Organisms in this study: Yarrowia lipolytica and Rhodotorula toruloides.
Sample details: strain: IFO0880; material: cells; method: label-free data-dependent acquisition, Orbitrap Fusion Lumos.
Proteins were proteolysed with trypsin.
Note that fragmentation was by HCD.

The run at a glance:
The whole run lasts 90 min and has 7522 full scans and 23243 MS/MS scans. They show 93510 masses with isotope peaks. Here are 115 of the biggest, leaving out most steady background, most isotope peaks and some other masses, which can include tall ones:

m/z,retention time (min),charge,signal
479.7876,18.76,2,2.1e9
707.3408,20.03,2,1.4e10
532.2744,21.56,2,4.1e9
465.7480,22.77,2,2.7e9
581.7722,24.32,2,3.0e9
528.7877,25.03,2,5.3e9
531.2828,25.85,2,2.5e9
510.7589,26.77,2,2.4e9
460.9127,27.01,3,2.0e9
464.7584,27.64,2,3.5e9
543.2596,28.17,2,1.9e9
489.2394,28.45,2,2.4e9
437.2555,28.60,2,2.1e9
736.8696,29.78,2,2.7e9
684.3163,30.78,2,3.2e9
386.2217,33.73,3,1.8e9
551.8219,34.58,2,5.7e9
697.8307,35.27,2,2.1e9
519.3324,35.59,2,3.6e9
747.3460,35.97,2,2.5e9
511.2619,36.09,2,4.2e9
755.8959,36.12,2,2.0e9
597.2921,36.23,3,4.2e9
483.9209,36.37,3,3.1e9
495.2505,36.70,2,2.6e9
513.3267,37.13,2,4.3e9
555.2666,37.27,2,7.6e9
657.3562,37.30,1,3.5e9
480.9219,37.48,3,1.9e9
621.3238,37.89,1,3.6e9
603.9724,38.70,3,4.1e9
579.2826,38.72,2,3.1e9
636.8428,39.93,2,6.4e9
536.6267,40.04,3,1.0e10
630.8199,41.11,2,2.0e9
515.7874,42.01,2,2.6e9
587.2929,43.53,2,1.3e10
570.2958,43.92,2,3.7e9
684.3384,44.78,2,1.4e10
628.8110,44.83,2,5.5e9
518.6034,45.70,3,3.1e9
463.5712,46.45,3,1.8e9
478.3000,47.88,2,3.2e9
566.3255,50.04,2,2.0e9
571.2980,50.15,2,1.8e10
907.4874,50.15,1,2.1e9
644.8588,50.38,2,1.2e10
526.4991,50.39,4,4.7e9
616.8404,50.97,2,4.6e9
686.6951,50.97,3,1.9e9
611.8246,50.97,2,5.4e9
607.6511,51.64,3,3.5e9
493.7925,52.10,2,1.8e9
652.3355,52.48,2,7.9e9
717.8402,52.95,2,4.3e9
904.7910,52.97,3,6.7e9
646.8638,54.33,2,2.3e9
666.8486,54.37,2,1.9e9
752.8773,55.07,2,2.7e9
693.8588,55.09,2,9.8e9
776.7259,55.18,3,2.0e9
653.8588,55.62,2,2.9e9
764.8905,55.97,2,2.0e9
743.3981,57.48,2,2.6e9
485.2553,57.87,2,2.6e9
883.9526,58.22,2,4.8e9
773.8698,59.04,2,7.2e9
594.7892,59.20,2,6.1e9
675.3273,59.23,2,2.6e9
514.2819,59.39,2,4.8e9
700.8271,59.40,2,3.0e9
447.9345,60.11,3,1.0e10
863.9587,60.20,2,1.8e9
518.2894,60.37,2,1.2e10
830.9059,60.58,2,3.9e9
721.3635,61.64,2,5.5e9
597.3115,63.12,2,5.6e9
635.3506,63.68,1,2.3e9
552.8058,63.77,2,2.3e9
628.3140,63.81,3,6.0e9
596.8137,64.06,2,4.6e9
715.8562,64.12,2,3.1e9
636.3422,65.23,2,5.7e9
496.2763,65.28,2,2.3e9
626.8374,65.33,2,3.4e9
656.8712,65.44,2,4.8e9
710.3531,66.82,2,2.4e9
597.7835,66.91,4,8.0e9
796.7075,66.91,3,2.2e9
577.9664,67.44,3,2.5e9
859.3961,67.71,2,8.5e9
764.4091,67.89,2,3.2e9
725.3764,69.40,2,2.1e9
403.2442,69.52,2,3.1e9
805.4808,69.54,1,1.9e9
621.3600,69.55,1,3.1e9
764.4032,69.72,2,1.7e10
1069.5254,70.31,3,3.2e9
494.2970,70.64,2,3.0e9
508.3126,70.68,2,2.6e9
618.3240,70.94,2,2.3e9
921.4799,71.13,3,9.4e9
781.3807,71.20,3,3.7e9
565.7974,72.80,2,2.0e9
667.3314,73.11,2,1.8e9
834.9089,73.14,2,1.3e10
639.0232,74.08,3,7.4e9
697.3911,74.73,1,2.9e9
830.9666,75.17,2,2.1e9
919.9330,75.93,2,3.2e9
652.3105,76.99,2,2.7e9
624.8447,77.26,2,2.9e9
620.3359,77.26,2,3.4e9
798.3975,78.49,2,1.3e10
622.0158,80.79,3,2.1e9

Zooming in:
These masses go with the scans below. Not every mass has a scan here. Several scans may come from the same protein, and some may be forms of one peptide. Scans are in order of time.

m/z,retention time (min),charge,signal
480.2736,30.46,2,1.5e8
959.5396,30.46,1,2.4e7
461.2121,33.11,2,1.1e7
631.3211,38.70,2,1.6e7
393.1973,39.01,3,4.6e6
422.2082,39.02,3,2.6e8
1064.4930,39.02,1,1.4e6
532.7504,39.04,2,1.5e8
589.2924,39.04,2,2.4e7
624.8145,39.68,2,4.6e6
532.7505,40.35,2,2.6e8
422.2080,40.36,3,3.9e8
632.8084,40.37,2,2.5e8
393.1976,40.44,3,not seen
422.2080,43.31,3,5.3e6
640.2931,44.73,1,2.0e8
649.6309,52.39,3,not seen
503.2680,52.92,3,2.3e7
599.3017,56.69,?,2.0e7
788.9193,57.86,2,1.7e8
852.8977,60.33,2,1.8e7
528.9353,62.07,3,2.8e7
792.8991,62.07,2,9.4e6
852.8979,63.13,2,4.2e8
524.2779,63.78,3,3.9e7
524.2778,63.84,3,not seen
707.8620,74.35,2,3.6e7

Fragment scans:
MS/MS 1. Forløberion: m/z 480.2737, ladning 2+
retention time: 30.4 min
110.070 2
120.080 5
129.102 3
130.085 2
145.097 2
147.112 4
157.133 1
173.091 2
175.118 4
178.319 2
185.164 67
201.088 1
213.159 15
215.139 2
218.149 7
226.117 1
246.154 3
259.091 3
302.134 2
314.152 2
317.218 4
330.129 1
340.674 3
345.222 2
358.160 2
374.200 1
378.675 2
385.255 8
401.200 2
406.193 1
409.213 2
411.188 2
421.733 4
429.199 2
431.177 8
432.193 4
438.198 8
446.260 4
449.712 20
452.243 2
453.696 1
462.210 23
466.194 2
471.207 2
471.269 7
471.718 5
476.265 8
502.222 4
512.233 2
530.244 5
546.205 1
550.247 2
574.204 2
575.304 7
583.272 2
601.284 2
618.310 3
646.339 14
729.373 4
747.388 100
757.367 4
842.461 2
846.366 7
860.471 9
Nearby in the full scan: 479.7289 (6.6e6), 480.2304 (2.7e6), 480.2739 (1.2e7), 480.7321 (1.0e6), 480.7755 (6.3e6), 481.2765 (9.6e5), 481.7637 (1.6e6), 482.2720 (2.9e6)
Peak labels: 129.102 = y1-H2O, 130.085 = y1-NH3, 145.097 = internal TA-CO, 147.112 = y1, 173.091 = internal TA, 185.164 = a2, 201.088 = internal AE, 213.159 = b2, 215.139 = internal IT, 218.149 = y2, 259.091 = internal EE, 302.134 = internal TAE, 317.218 = y3, 330.129 = internal AEE, 358.160 = internal EEV, 374.200 = y7++, 421.733 = y8-H2O++, 429.199 = internal AEEV, 431.177 = internal TAEE, 446.260 = y4, 471.269 = parent-H2O++, 575.304 = y5, 646.339 = y6, 729.373 = y7-H2O, 747.388 = y7, 842.461 = y8-H2O, 860.471 = y8
Rank 1: VITAEEVAK (firm)
Protein: FGENESH: predicted gene_8.103 protein (FGENESH: predicted gene_8.103, A0A0K3CID6)

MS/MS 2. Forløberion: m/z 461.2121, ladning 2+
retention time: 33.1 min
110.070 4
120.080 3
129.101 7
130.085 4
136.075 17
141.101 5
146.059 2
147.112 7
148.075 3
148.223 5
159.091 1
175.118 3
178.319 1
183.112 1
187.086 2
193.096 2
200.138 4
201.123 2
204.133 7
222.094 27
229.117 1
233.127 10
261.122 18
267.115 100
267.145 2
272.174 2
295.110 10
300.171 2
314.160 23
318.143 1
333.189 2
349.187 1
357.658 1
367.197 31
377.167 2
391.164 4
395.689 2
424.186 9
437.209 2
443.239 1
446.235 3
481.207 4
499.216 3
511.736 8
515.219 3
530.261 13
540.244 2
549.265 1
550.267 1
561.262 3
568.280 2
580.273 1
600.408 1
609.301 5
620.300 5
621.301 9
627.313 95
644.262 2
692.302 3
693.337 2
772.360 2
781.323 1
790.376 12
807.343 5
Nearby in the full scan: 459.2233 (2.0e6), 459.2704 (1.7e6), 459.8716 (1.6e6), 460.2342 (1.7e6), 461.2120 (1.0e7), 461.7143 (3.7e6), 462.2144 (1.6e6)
Peak labels: 129.101 = y1-H2O, 130.085 = y1-NH3, 136.075 = Y immonium, 147.112 = y1, 204.133 = y2, 233.127 = internal YP-CO, 261.122 = internal YP, 267.115 = a2, 295.110 = b2, 314.160 = y5++, 349.187 = y3-H2O, 367.197 = y3, 395.689 = y6++, 424.186 = internal YPY, 481.207 = internal PYYG, 530.261 = y4, 627.313 = y5, 790.376 = y6
Rank 1: MYPYYGK (firm)
Protein: proline--tRNA ligase (RHTO0S_13e01662g, A0A061BIG2)

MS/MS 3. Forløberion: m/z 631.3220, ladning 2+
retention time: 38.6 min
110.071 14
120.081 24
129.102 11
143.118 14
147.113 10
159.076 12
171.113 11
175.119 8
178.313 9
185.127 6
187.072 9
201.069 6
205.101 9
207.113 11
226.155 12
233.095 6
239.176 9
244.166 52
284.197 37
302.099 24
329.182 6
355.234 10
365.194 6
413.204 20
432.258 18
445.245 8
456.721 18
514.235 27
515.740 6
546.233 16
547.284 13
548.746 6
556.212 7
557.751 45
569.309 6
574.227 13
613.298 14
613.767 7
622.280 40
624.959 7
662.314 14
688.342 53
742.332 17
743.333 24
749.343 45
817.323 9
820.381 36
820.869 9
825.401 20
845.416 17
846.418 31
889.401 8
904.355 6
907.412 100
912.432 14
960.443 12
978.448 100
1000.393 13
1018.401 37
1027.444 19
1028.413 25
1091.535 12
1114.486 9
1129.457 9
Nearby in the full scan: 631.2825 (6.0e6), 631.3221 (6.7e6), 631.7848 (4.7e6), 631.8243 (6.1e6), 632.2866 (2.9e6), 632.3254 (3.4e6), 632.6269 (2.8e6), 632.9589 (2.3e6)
Peak labels: 143.118 = a2, 171.113 = b2, 175.119 = y1, 284.197 = b3, 355.234 = b4, 432.258 = y4, 547.284 = y5, 662.314 = y6, 749.343 = y7, 820.381 = y8, 889.401 = y9-H2O, 907.412 = y9, 960.443 = y10-H2O, 978.448 = y10, 1091.535 = y11
Rank 1: GLIASASDDGTVR (firm)
Protein: Putative subunit of the heterotrimeric G protein (AAT19DRAFT_16141, A0A2T0A5V4)

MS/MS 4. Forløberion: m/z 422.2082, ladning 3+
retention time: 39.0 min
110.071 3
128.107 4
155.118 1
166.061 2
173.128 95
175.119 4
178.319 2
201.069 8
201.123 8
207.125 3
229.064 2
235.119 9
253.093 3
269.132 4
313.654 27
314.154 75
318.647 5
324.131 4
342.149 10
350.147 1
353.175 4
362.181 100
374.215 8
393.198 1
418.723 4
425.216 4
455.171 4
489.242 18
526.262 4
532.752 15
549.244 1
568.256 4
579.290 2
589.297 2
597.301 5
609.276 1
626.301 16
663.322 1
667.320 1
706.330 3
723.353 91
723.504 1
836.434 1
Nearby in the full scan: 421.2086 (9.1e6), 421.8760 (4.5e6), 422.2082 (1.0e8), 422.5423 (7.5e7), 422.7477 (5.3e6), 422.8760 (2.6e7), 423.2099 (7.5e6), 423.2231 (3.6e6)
Peak labels: 110.071 = H immonium, 173.128 = a2, 175.119 = y1, 201.123 = b2, 207.125 = internal PH-CO, 235.119 = internal PH, 253.093 = internal HD, 313.654 = y5++, 314.154 = internal LC(nem)-CO, 342.149 = internal LC(nem), 350.147 = internal PHD, 353.175 = y6-H2O++, 362.181 = y6++, 374.215 = y3, 393.198 = y9+++, 418.723 = y7++, 489.242 = y4, 532.752 = y8++, 549.244 = internal PHDQA, 589.297 = y9++, 609.276 = y5-NH3, 626.301 = y5, 706.330 = y6-NH3, 723.353 = y6, 836.434 = y7
Rank 1: SLC(nem)IPHDQAR (firm)
Protein: proline--tRNA ligase (RHTO0S_13e01662g, A0A061BIG2)

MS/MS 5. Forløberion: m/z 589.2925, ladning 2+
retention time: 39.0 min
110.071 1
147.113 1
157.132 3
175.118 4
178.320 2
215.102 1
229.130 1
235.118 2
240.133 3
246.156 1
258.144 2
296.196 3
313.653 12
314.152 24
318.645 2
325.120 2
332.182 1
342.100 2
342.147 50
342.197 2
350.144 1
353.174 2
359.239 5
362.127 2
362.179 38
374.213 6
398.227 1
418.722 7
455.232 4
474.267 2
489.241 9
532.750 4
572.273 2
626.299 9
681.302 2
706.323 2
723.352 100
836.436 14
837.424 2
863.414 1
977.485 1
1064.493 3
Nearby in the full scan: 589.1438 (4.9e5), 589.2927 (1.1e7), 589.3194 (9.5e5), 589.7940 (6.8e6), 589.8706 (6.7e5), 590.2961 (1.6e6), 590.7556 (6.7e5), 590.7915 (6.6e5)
Compared with scan 4, this peptide measures about 87.03 Da lighter. The two peak together, so the shorter may have broken off the longer in the ion source. Shared peaks include scan 4's y4, y5, y5++, y6, y6++, y7, y7++ and y8++.
Peak labels: 110.071 = H immonium, 175.118 = y1, 229.130 = y2-NH3, 235.118 = internal PH, 246.156 = y2, 313.653 = y5++, 314.152 = a2, 342.147 = b2, 350.144 = internal PHD, 353.174 = y6-H2O++, 362.179 = y6++, 374.213 = y3, 418.722 = y7++, 455.232 = b3, 489.241 = y4, 532.750 = y8++, 626.299 = y5, 706.323 = y6-NH3, 723.352 = y6, 836.436 = y7, 1064.493 = y8
Rank 1: LC(nem)IPHDQAR (firm)
Protein: proline--tRNA ligase (RHTO0S_13e01662g, A0A061BIG2)

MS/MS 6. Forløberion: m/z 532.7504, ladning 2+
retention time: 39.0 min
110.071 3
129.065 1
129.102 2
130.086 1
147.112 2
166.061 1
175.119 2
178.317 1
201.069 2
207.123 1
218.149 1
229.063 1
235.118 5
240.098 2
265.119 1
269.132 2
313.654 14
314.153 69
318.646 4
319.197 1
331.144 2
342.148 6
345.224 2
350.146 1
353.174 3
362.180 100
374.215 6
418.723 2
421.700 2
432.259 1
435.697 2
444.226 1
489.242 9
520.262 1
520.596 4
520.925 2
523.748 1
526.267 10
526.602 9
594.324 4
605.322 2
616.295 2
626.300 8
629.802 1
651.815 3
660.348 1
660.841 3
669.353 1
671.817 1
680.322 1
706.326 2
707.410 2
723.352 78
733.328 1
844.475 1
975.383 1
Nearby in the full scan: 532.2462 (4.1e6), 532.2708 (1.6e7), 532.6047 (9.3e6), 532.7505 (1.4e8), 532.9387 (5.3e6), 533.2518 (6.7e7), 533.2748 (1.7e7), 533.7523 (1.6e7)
Against scan 5, the neutral mass is about 113.08 Da lighter. The two peak together, so the shorter may have broken off the longer in the ion source. Shared peaks include scan 5's y1, y3, y4, y5, y5++, y6, y6++ and y7++. Shifted by that mass: scan 5's b3 to 342.148 (b2 here).
Peak labels: 110.071 = H immonium, 175.119 = y1, 201.069 = a1, 207.123 = internal PH-CO, 235.118 = internal PH, 313.654 = y5++, 314.153 = a2, 342.148 = b2, 350.146 = internal PHD, 353.174 = y6-H2O++, 362.180 = y6++, 374.215 = y3, 418.723 = y7++, 489.242 = y4, 523.748 = parent-H2O++, 626.300 = y5, 706.326 = y6-NH3, 723.352 = y6
Rank 1: C(nem)IPHDQAR (firm)
Protein: proline--tRNA ligase (RHTO0S_13e01662g, A0A061BIG2)

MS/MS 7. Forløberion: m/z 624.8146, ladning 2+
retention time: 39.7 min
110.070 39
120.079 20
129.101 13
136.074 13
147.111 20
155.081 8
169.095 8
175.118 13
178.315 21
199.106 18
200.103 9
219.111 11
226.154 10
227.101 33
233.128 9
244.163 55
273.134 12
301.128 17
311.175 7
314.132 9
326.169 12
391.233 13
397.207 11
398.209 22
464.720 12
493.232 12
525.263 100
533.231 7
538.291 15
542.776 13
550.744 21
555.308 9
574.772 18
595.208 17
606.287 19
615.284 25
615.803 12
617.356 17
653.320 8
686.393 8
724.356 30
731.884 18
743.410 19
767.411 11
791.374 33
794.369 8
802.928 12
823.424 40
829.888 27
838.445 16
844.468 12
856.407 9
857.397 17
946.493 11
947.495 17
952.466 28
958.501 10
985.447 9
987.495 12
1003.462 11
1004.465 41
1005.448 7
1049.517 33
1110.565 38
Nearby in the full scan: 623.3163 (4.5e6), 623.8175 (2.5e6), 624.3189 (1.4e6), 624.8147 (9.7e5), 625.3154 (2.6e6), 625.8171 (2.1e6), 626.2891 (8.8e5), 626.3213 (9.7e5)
Peak labels: 136.074 = Y immonium, 175.118 = y1, 200.103 = b3, 326.169 = internal PEV, 397.207 = internal APEV, 525.263 = b6, 538.291 = y4, 615.803 = parent-H2O++, 653.320 = y5, 724.356 = y6, 823.424 = y7, 952.466 = y8, 1049.517 = y9
Rank 1: GAAPEVADTVYR (firm)
Protein: Syntaxin 1B/2/3 (Rt10032_c02g0951, A0A511KC08)

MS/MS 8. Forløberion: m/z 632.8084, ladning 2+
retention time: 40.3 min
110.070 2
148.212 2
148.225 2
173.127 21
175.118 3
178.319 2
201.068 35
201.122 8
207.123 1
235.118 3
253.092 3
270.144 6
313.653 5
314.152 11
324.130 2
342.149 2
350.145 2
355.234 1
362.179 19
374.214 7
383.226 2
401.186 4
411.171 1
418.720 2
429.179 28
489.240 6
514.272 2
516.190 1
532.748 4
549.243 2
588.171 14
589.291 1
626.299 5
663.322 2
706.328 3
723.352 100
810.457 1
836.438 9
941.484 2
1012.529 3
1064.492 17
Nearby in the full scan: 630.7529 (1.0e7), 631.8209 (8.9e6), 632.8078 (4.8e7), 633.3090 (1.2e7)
The same neutral mass as scan 4, at another charge. The peaks in common include that scan's y5, y5++, y6, y6++, y7, y7++, y8++ and y9++.
Peak labels: 110.070 = H immonium, 173.127 = a2, 175.118 = y1, 201.122 = b2, 207.123 = internal PH-CO, 235.118 = internal PH, 253.092 = internal HD, 313.653 = y5++, 314.152 = internal LC(nem)-CO, 342.149 = internal LC(nem), 350.145 = internal PHD, 362.179 = y6++, 374.214 = y3, 401.186 = a3, 411.171 = b3-H2O, 418.720 = y7++, 429.179 = b3, 489.240 = y4, 532.748 = y8++, 549.243 = internal PHDQA, 589.291 = y9++, 626.299 = y5, 706.328 = y6-NH3, 723.352 = y6, 836.438 = y7, 1064.492 = y8
Rank 1: SLC(nem)IPHDQAR (firm)
Protein: proline--tRNA ligase (RHTO0S_13e01662g, A0A061BIG2)

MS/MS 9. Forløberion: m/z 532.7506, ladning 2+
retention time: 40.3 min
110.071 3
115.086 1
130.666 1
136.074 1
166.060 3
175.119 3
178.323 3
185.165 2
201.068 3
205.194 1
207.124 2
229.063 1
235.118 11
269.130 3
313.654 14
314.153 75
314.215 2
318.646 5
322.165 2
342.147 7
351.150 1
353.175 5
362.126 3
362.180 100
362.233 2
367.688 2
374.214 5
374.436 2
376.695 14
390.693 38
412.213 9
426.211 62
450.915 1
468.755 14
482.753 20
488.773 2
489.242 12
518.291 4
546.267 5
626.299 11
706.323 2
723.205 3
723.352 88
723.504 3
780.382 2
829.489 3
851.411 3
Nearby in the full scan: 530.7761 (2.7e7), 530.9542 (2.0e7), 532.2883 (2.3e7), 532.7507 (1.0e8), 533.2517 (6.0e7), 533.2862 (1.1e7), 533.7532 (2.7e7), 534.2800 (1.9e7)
The same precursor as scan 6. Shared peaks include that scan's b2, y1, y3, y4, y5, y5++, y6 and y6++.
Peak labels: 110.071 = H immonium, 175.119 = y1, 201.068 = a1, 207.124 = internal PH-CO, 235.118 = internal PH, 313.654 = y5++, 314.153 = a2, 342.147 = b2, 353.175 = y6-H2O++, 362.180 = y6++, 374.214 = y3, 489.242 = y4, 626.299 = y5, 706.323 = y6-NH3, 723.352 = y6
Rank 1: C(nem)IPHDQAR (firm)
Protein: proline--tRNA ligase (RHTO0S_13e01662g, A0A061BIG2)

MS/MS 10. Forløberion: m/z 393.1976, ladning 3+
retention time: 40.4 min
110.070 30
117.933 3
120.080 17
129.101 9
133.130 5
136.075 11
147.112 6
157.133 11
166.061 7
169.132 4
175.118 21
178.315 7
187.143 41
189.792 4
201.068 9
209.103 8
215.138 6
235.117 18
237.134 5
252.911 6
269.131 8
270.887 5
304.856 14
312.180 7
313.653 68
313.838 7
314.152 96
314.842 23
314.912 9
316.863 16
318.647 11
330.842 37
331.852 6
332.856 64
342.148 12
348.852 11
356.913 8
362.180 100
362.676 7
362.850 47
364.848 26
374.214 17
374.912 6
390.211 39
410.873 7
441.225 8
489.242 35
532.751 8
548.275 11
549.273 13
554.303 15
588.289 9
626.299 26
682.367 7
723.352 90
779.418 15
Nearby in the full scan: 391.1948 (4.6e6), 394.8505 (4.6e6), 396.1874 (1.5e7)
Same neutral mass as scan 5, at another charge. Recurring here: that scan's y1, y3, y4, y5, y5++, y6, y6++ and y8++.
Peak labels: 110.070 = H immonium, 175.118 = y1, 235.117 = internal PH, 313.653 = y5++, 314.152 = a2, 342.148 = b2, 362.180 = y6++, 374.214 = y3, 489.242 = y4, 532.751 = y8++, 626.299 = y5, 723.352 = y6
Rank 1: LC(nem)IPHDQAR (firm)
Protein: proline--tRNA ligase (RHTO0S_13e01662g, A0A061BIG2)

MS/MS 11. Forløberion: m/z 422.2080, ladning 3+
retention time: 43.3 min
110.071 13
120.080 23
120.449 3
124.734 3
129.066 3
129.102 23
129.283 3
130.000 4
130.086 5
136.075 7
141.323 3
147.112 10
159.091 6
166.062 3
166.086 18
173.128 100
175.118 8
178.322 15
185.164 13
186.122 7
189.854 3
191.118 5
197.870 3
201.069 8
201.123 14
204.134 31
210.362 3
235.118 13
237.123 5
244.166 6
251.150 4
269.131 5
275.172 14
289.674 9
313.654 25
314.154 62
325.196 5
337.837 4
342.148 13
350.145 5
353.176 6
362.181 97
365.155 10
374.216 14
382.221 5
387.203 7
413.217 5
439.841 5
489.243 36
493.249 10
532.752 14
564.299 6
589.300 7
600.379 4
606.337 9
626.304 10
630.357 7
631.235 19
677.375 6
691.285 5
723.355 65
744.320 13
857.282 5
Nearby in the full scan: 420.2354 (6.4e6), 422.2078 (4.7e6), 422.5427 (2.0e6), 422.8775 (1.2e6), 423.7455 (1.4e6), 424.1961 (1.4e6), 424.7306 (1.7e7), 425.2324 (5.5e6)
Same neutral mass as scan 8, at another charge, but 3 min later. Shared peaks include that scan's y3, y4, y5, y5++, y6, y6++, y8++ and y9++.
Peak labels: 110.071 = H immonium, 173.128 = a2, 175.118 = y1, 201.123 = b2, 235.118 = internal PH, 313.654 = y5++, 314.154 = internal LC(nem)-CO, 342.148 = internal LC(nem), 350.145 = internal PHD, 353.176 = y6-H2O++, 362.181 = y6++, 374.216 = y3, 489.243 = y4, 532.752 = y8++, 589.300 = y9++, 626.304 = y5, 723.355 = y6
Rank 1: SLC(nem)IPHDQAR (firm)
Protein: proline--tRNA ligase (RHTO0S_13e01662g, A0A061BIG2)

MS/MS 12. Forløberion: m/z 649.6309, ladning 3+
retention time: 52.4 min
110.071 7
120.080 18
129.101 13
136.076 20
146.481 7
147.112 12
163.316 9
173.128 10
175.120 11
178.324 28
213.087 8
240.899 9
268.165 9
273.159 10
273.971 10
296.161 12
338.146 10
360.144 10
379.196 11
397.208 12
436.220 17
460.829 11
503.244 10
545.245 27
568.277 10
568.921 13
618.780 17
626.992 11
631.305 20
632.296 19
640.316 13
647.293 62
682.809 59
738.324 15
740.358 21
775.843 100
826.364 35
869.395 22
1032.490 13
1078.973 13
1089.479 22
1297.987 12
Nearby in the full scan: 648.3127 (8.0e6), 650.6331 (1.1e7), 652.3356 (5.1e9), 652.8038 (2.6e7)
Peak labels: 110.071 = H immonium, 120.080 = F immonium, 136.076 = Y immonium, 175.120 = y1, 268.165 = a3, 296.161 = b3, 379.196 = b4-H2O, 397.208 = b4, 436.220 = b5-H2O, 545.245 = y9++, 618.780 = y10++, 647.293 = y11++, 682.809 = y12++, 738.324 = y13-H2O++, 740.358 = y6, 775.843 = y14++, 826.364 = y15++, 869.395 = y7, 1089.479 = y9
Rank 1: (pyro)-QLATGEAGFGYEGSHFHR (firm)
Protein: Peptidyl-prolyl cis-trans isomerase (FGENESH: predicted gene_1.394, A0A0K3C6R4)

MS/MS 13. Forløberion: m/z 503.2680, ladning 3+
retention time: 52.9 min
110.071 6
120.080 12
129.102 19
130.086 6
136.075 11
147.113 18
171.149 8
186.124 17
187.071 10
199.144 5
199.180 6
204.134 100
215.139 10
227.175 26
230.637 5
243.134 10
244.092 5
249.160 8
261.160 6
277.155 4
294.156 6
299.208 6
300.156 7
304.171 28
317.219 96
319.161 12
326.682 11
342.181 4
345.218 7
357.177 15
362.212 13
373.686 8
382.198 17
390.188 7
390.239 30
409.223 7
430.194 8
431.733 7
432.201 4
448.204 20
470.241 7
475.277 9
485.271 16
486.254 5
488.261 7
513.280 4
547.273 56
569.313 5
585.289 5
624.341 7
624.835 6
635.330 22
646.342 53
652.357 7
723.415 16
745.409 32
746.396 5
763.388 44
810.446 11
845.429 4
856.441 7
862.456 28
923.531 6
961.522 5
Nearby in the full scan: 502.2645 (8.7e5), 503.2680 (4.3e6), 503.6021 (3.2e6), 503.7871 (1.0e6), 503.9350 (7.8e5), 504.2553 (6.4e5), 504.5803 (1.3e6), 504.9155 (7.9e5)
Peak labels: 110.071 = H immonium, 120.080 = F immonium, 129.102 = a2, 130.086 = y1-NH3, 147.113 = y1, 171.149 = internal VV-CO, 186.124 = y2-H2O, 199.144 = internal VV, 204.134 = y2, 294.156 = b3, 319.161 = y3, 342.181 = internal PPF, 373.686 = b7-NH3++, 382.198 = b7++, 430.194 = y4-H2O, 431.733 = b8++, 448.204 = y4, 470.241 = internal PPFQ, 488.261 = b5, 547.273 = y5, 635.330 = b6, 646.342 = y6, 745.409 = y7, 763.388 = b7, 845.429 = b8-NH3, 856.441 = y8-NH3, 862.456 = b8, 961.522 = b9
Rank 1: GVHPPFQVVVEDGK (firm)
Protein: BY PROTMAP: gi|472584499|gb|EMS22093.1| carbohydrate esterase family 9 protein [Rhodosporidium toruloides NP11] gi|647395160|emb|CDR36380.1| RHTO0S02e01354g1_1 [Rhodosporidium toruloides] (FGENESH: predicted gene_17.117, A0A0K3CQY1)

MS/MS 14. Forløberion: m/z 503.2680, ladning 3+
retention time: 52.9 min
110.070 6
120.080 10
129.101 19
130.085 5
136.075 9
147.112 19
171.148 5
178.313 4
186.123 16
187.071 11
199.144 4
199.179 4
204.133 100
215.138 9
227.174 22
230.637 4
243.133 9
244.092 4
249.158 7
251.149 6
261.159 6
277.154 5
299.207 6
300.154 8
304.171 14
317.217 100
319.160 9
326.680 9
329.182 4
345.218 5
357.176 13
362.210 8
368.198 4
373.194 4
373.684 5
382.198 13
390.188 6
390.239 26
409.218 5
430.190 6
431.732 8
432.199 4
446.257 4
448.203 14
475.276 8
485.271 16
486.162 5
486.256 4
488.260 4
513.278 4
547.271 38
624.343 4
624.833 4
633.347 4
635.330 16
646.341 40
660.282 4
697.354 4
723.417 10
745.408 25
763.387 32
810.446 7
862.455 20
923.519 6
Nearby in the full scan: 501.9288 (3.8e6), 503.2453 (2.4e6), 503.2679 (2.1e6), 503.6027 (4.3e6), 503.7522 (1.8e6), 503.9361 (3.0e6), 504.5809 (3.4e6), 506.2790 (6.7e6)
Same precursor as scan 13 and at about the same time. The peaks in common include that scan's b8++, y1, y2, y3, y4, y5, y6 and y7.
Peak labels: 110.070 = H immonium, 120.080 = F immonium, 129.101 = a2, 130.085 = y1-NH3, 147.112 = y1, 171.148 = internal VV-CO, 186.123 = y2-H2O, 199.144 = internal VV, 204.133 = y2, 319.160 = y3, 373.194 = b4-H2O, 373.684 = b7-NH3++, 382.198 = b7++, 430.190 = y4-H2O, 431.732 = b8++, 448.203 = y4, 488.260 = b5, 547.271 = y5, 635.330 = b6, 646.341 = y6, 745.408 = y7, 763.387 = b7, 862.455 = b8
Rank 1: GVHPPFQVVVEDGK (firm)
Protein: BY PROTMAP: gi|472584499|gb|EMS22093.1| carbohydrate esterase family 9 protein [Rhodosporidium toruloides NP11] gi|647395160|emb|CDR36380.1| RHTO0S02e01354g1_1 [Rhodosporidium toruloides] (FGENESH: predicted gene_17.117, A0A0K3CQY1)

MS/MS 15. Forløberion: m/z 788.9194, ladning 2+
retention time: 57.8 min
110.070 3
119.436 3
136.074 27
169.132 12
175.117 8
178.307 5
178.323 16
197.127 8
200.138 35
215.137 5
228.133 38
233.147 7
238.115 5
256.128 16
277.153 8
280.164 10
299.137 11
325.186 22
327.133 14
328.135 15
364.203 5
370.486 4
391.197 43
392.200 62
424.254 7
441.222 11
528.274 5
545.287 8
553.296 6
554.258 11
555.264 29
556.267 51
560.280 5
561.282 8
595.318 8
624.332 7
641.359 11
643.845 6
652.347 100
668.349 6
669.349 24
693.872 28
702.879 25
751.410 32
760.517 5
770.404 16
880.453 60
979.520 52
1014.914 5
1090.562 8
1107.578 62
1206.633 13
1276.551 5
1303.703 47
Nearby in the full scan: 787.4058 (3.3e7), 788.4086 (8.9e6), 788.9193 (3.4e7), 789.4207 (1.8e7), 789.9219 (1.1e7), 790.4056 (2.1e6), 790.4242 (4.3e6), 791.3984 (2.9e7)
Peak labels: 169.132 = internal PV-CO, 175.117 = y1, 197.127 = internal PV, 200.138 = internal VQ-CO, 228.133 = internal VQ, 256.128 = b3-H2O, 325.186 = internal PVQ, 424.254 = internal PVQV, 545.287 = y10-H2O++, 553.296 = internal PVQVE, 595.318 = y5, 643.845 = y12-NH3++, 652.347 = y6, 693.872 = y13-H2O++, 702.879 = y13++, 751.410 = y7, 880.453 = y8, 979.520 = y9, 1090.562 = y10-NH3, 1107.578 = y10, 1206.633 = y11, 1303.703 = y12
Rank 1: ATTPVQVEVGTTFAR (firm)
Protein: DinB-like domain-containing protein (FGENESH: predicted gene_8.359, A0A0K3CI47)

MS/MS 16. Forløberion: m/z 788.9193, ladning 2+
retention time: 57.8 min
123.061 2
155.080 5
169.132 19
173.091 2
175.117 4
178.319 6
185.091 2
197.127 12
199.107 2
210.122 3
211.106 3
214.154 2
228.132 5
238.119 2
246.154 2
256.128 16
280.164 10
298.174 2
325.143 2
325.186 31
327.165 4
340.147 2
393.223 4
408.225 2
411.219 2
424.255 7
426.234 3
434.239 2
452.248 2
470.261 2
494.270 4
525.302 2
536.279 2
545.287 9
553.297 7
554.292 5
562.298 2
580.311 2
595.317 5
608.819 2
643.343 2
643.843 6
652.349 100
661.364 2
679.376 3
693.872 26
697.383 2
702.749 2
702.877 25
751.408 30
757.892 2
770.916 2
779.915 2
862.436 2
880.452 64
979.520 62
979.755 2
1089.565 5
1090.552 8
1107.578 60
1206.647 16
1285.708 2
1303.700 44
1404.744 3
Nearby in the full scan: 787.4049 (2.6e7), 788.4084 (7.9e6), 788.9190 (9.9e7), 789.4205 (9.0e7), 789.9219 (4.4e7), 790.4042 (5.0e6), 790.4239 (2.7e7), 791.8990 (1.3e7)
Same precursor as scan 15 and at about the same time. Recurring here: that scan's y5, y7, y8, y9, y10, y11, y12 and y13++.
Peak labels: 155.080 = b2-H2O, 169.132 = internal PV-CO, 173.091 = b2, 175.117 = y1, 197.127 = internal PV, 199.107 = internal TP, 228.132 = internal VQ, 246.154 = y2, 256.128 = b3-H2O, 280.164 = internal TPV-H2O, 298.174 = internal TPV, 325.186 = internal PVQ, 393.223 = y3, 424.255 = internal PVQV, 426.234 = internal TPVQ, 452.248 = b5-H2O, 470.261 = b5, 494.270 = y4, 545.287 = y10-H2O++, 553.297 = internal PVQVE, 554.292 = y10++, 580.311 = b6-H2O, 595.317 = y5, 643.343 = y12-H2O++, 643.843 = y12-NH3++, 679.376 = b7-H2O, 693.872 = y13-H2O++, 697.383 = b7, 702.877 = y13++, 751.408 = y7, 779.915 = parent-H2O++, 862.436 = y8-H2O, 880.452 = y8, 979.520 = y9, 1089.565 = y10-H2O, 1090.552 = y10-NH3, 1107.578 = y10, 1206.647 = y11, 1303.700 = y12, 1404.744 = y13
Rank 1: ATTPVQVEVGTTFAR (firm)
Protein: DinB-like domain-containing protein (FGENESH: predicted gene_8.359, A0A0K3CI47)

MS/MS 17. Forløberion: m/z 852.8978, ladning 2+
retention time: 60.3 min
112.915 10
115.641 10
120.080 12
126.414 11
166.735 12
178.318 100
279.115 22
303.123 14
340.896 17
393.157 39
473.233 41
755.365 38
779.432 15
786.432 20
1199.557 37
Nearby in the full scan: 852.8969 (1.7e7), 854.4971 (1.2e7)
Peak labels: 120.080 = F immonium, 279.115 = b2, 393.157 = b3, 473.233 = y5, 755.365 = y8, 1199.557 = y12
Rank 1: MFNITVEDPANPGGDK (good)
Protein: proline--tRNA ligase (RHTO0S_13e01662g, A0A061BIG2)

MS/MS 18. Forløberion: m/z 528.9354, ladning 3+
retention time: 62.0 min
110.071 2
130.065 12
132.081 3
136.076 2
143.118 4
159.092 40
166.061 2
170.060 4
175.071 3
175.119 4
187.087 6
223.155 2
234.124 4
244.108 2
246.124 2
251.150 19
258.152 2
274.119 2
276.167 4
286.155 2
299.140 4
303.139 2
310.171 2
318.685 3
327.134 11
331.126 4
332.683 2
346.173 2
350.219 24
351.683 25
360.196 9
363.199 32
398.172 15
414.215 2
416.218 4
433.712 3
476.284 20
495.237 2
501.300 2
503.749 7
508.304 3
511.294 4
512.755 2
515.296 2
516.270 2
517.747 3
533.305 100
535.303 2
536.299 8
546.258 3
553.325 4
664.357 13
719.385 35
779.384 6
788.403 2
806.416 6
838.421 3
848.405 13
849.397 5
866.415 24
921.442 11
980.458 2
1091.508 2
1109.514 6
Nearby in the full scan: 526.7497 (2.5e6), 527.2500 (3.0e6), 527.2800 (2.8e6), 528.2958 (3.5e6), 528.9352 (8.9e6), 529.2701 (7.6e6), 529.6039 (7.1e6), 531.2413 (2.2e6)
Peak labels: 110.071 = H immonium, 159.092 = W immonium, 175.119 = y1, 223.155 = a2, 244.108 = internal WG, 246.124 = internal SW-CO, 251.150 = b2, 274.119 = internal SW, 276.167 = y2, 286.155 = internal VW, 331.126 = internal QN(deam)S, 332.683 = b5++, 346.173 = y3-NH3, 350.219 = b3, 351.683 = y6-NH3++, 360.196 = y6++, 363.199 = y3, 414.215 = internal VWQ, 433.712 = b7++, 476.284 = y4, 508.304 = a4, 515.296 = y5-H2O, 517.747 = b8-H2O++, 533.305 = y5, 536.299 = b4, 546.258 = b9-H2O++, 664.357 = b5, 719.385 = y6, 779.384 = b6, 788.403 = y7-H2O, 806.416 = y7, 838.421 = a7, 848.405 = b7-H2O, 849.397 = b7-NH3, 866.415 = b7, 921.442 = y8, 1091.508 = b9-H2O, 1109.514 = b9
Rank 1: LHVWQN(deam)SWGLSTR (firm)
Protein: proline--tRNA ligase (RHTO0S_13e01662g, A0A061BIG2)

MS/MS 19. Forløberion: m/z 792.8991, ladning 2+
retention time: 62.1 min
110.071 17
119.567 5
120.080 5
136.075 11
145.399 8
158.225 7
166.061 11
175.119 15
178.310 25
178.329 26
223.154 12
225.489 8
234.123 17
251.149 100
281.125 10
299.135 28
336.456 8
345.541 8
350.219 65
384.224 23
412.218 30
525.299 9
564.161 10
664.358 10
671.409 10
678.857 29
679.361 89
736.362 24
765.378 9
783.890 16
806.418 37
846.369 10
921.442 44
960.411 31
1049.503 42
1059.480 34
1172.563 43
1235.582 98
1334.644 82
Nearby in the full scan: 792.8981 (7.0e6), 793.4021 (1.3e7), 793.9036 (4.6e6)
The same neutral mass as scan 18, in a different charge state and at about the same time. Recurring here: scan 18's b2, b3, b5, y1, y7 and y8.
Peak labels: 110.071 = H immonium, 175.119 = y1, 223.154 = a2, 251.149 = b2, 350.219 = b3, 664.358 = b5, 736.362 = y12++, 783.890 = parent-H2O++, 806.418 = y7, 921.442 = y8, 1049.503 = y9, 1235.582 = y10, 1334.644 = y11
Rank 1: LHVWQN(deam)SWGLSTR (firm)
Protein: proline--tRNA ligase (RHTO0S_13e01662g, A0A061BIG2)

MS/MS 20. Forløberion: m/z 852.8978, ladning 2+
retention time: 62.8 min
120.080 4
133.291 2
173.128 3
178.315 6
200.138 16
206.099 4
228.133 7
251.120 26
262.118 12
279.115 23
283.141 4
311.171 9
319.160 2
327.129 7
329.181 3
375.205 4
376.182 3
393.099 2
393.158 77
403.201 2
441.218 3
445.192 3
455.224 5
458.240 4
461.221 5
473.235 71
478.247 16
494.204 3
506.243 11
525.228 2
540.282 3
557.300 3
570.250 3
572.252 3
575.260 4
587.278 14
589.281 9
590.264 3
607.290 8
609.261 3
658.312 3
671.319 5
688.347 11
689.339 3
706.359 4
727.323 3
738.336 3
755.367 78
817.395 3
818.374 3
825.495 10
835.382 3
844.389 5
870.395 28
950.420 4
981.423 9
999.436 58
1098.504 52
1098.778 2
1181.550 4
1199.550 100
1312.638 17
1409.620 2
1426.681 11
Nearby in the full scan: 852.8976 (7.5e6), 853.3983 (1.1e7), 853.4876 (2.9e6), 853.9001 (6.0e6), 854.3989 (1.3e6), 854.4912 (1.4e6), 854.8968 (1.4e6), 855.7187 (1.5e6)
The same precursor as scan 17, but 2 min later. Recurring here: that scan's b2, b3, y5, y8 and y12.
Peak labels: 120.080 = F immonium, 200.138 = internal NI-CO, 228.133 = internal NI, 251.120 = a2, 262.118 = internal FN, 279.115 = b2, 283.141 = internal PAN, 311.171 = internal NIT-H2O, 319.160 = y3, 327.129 = internal PGGD, 329.181 = internal NIT, 375.205 = internal FNI, 376.182 = y4, 393.158 = b3, 445.192 = internal TVED, 455.224 = y5-H2O, 473.235 = y5, 478.247 = a4, 506.243 = b4, 570.250 = y6-NH3, 587.278 = y6, 589.281 = b5-H2O, 590.264 = b5-NH3, 607.290 = b5, 658.312 = y7, 688.347 = b6-H2O, 706.359 = b6, 738.336 = y8-NH3, 755.367 = y8, 817.395 = b7-H2O, 818.374 = b7-NH3, 844.389 = parent-NH3++, 870.395 = y9, 950.420 = b8, 981.423 = y10-H2O, 999.436 = y10, 1098.504 = y11, 1181.550 = y12-H2O, 1199.550 = y12, 1312.638 = y13, 1426.681 = y14
Rank 1: MFNITVEDPANPGGDK (firm)
Protein: proline--tRNA ligase (RHTO0S_13e01662g, A0A061BIG2)

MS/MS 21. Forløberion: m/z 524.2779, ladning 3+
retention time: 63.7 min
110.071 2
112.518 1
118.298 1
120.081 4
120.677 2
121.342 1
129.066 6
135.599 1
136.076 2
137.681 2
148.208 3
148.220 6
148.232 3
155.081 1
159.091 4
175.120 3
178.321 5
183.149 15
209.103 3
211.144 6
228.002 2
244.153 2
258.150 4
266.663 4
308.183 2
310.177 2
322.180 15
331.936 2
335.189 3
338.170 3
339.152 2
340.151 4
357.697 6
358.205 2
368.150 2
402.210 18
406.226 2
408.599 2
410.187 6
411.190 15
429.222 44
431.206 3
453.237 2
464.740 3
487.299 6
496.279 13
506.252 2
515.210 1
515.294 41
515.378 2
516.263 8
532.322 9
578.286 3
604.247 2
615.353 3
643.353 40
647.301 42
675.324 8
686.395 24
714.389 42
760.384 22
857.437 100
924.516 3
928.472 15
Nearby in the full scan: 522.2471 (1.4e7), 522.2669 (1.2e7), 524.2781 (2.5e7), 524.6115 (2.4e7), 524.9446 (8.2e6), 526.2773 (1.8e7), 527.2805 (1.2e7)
Peak labels: 175.120 = y1, 183.149 = internal PI-CO, 211.144 = internal PI, 258.150 = b5++, 322.180 = b6++, 357.697 = b7++, 402.210 = b4, 406.226 = b8++, 429.222 = y6++, 464.740 = y7++, 487.299 = a5, 515.294 = b5, 516.263 = y3, 643.353 = b6, 647.301 = y4, 686.395 = a7, 714.389 = b7, 760.384 = y5, 857.437 = y6, 928.472 = y7
Rank 1: RTSGLQAPIMC(nem)LR (firm)
Protein: Putative subunit of the heterotrimeric G protein (AAT19DRAFT_16141, A0A2T0A5V4)

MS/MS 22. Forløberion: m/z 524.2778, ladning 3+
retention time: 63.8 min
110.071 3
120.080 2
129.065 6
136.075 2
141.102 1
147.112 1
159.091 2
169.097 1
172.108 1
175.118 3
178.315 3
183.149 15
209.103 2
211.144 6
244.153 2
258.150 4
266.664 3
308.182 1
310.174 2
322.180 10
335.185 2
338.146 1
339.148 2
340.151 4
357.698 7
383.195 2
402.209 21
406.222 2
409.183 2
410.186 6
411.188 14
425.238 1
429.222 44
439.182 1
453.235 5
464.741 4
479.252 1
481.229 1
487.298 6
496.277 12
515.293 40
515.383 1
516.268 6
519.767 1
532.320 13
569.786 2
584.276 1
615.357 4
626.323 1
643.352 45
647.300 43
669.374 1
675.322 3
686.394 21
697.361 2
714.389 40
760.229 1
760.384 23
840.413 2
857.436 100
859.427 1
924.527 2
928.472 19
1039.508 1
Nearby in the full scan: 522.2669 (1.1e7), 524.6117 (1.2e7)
The same precursor as scan 21 and at about the same time. Recurring here: scan 21's b8++, y1, y4, y5, y6, y6++, y7 and y7++.
Peak labels: 141.102 = internal AP-CO, 169.097 = internal AP, 175.118 = y1, 183.149 = internal PI-CO, 211.144 = internal PI, 258.150 = b5++, 322.180 = b6++, 357.698 = b7++, 402.209 = b4, 406.222 = b8++, 429.222 = y6++, 464.741 = y7++, 487.298 = a5, 515.293 = b5, 615.357 = a6, 626.323 = b6-NH3, 643.352 = b6, 647.300 = y4, 686.394 = a7, 697.361 = b7-NH3, 714.389 = b7, 760.384 = y5, 840.413 = y6-NH3, 857.436 = y6, 924.527 = b9, 928.472 = y7, 1039.508 = y8-NH3
Rank 1: RTSGLQAPIMC(nem)LR (firm)
Protein: Putative subunit of the heterotrimeric G protein (AAT19DRAFT_16141, A0A2T0A5V4)

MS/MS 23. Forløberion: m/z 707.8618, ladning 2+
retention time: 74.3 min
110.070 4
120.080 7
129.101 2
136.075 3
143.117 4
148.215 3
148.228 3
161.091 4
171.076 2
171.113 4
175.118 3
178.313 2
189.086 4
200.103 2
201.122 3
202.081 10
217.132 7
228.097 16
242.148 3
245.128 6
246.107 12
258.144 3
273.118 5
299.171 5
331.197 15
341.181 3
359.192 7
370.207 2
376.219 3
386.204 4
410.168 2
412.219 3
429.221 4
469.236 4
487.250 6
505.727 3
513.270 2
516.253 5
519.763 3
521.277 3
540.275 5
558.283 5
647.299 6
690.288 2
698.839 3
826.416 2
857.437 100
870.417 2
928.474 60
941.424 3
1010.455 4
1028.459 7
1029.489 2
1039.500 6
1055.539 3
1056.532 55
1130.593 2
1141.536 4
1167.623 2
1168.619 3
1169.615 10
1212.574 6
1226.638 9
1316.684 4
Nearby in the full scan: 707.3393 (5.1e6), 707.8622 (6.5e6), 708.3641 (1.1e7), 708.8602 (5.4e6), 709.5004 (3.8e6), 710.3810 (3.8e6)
Relative to scan 22, the neutral mass is about 156.10 Da lighter. Recurring here: scan 22's y1, y4, y6, y6++ and y7. Moved by the same mass: scan 22's b4 to 246.107 (b3 here), b5 to 359.192 (b4 here), b6 to 487.250 (b5 here), b7 to 558.283 (b6 here).
Peak labels: 143.117 = internal GL-CO, 161.091 = a2, 171.076 = b2-H2O, 171.113 = internal GL, 175.118 = y1, 189.086 = b2, 200.103 = internal QA, 228.097 = b3-H2O, 242.148 = internal LQ, 246.107 = b3, 258.144 = internal SGL, 299.171 = internal GLQ, 331.197 = a4, 341.181 = b4-H2O, 359.192 = b4, 370.207 = internal GLQA, 386.204 = internal SGLQ, 429.221 = y6++, 469.236 = b5-H2O, 487.250 = b5, 516.253 = y3, 540.275 = b6-H2O, 558.283 = b6, 647.299 = y4, 857.437 = y6, 928.474 = y7, 1039.500 = y8-NH3, 1056.532 = y8, 1169.615 = y9, 1226.638 = y10
Rank 1: TSGLQAPIMC(nem)LR (firm)
Protein: Putative subunit of the heterotrimeric G protein (AAT19DRAFT_16141, A0A2T0A5V4)

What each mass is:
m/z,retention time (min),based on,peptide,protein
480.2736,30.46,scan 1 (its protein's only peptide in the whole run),VITAEEVAK,FGENESH: predicted gene_8.103 protein (A0A0K3CID6) (rests on one peptide)
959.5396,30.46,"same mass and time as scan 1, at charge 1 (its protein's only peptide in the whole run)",VITAEEVAK,FGENESH: predicted gene_8.103 protein (A0A0K3CID6) (rests on one peptide)
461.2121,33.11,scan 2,MYPYYGK,proline--tRNA ligase (A0A061BIG2)
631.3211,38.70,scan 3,GLIASASDDGTVR,Putative subunit of the heterotrimeric G protein (A0A2T0A5V4)
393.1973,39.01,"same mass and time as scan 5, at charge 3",LC(nem)IPHDQAR,proline--tRNA ligase (A0A061BIG2)
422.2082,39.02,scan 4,SLC(nem)IPHDQAR,proline--tRNA ligase (A0A061BIG2)
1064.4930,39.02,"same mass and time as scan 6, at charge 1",C(nem)IPHDQAR,proline--tRNA ligase (A0A061BIG2)
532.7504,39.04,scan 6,C(nem)IPHDQAR,proline--tRNA ligase (A0A061BIG2)
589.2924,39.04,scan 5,LC(nem)IPHDQAR,proline--tRNA ligase (A0A061BIG2)
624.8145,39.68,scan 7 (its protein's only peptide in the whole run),GAAPEVADTVYR,Syntaxin 1B/2/3 (A0A511KC08) (rests on one peptide)
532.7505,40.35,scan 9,C(nem)IPHDQAR,proline--tRNA ligase (A0A061BIG2)
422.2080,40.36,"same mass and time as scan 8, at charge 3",SLC(nem)IPHDQAR,proline--tRNA ligase (A0A061BIG2)
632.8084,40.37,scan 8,SLC(nem)IPHDQAR,proline--tRNA ligase (A0A061BIG2)
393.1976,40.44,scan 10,LC(nem)IPHDQAR,proline--tRNA ligase (A0A061BIG2)
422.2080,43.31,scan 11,SLC(nem)IPHDQAR,proline--tRNA ligase (A0A061BIG2)
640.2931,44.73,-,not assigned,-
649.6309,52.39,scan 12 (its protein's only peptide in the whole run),(pyro)-QLATGEAGFGYEGSHFHR,Peptidyl-prolyl cis-trans isomerase (A0A0K3C6R4) (rests on one peptide)
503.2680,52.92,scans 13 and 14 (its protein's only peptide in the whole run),GVHPPFQVVVEDGK,BY PROTMAP: gi|472584499|gb|EMS22093.1| carbohydrate esterase family 9 protein [Rhodosporidium toruloides NP11] gi|647395160|emb|CDR36380.1| RHTO0S02e01354g1_1 [Rhodosporidium toruloides] (A0A0K3CQY1) (rests on one peptide)
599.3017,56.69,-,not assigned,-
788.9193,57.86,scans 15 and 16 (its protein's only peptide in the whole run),ATTPVQVEVGTTFAR,DinB-like domain-containing protein (A0A0K3CI47) (rests on one peptide)
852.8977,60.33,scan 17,MFNITVEDPANPGGDK,proline--tRNA ligase (A0A061BIG2)
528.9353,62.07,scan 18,LHVWQN(deam)SWGLSTR,proline--tRNA ligase (A0A061BIG2)
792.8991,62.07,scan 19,LHVWQN(deam)SWGLSTR,proline--tRNA ligase (A0A061BIG2)
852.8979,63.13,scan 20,MFNITVEDPANPGGDK,proline--tRNA ligase (A0A061BIG2)
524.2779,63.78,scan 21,RTSGLQAPIMC(nem)LR,Putative subunit of the heterotrimeric G protein (A0A2T0A5V4)
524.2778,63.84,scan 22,RTSGLQAPIMC(nem)LR,Putative subunit of the heterotrimeric G protein (A0A2T0A5V4)
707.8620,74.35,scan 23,TSGLQAPIMC(nem)LR,Putative subunit of the heterotrimeric G protein (A0A2T0A5V4)

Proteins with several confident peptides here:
- Scans 2, 4, 5, 6, 8, 9, 10, 11, 17, 18, 19 and 20: 6 peptides of proline--tRNA ligase (RHTO0S_13e01662g, A0A061BIG2). These scans cover residues 320-326, 445-473 and 676-685 of its 711 residues.
- Scans 3, 21, 22 and 23: 3 peptides of Putative subunit of the heterotrimeric G protein (AAT19DRAFT_16141, A0A2T0A5V4). These scans cover residues 72-84 and 187-199 of its 397 residues.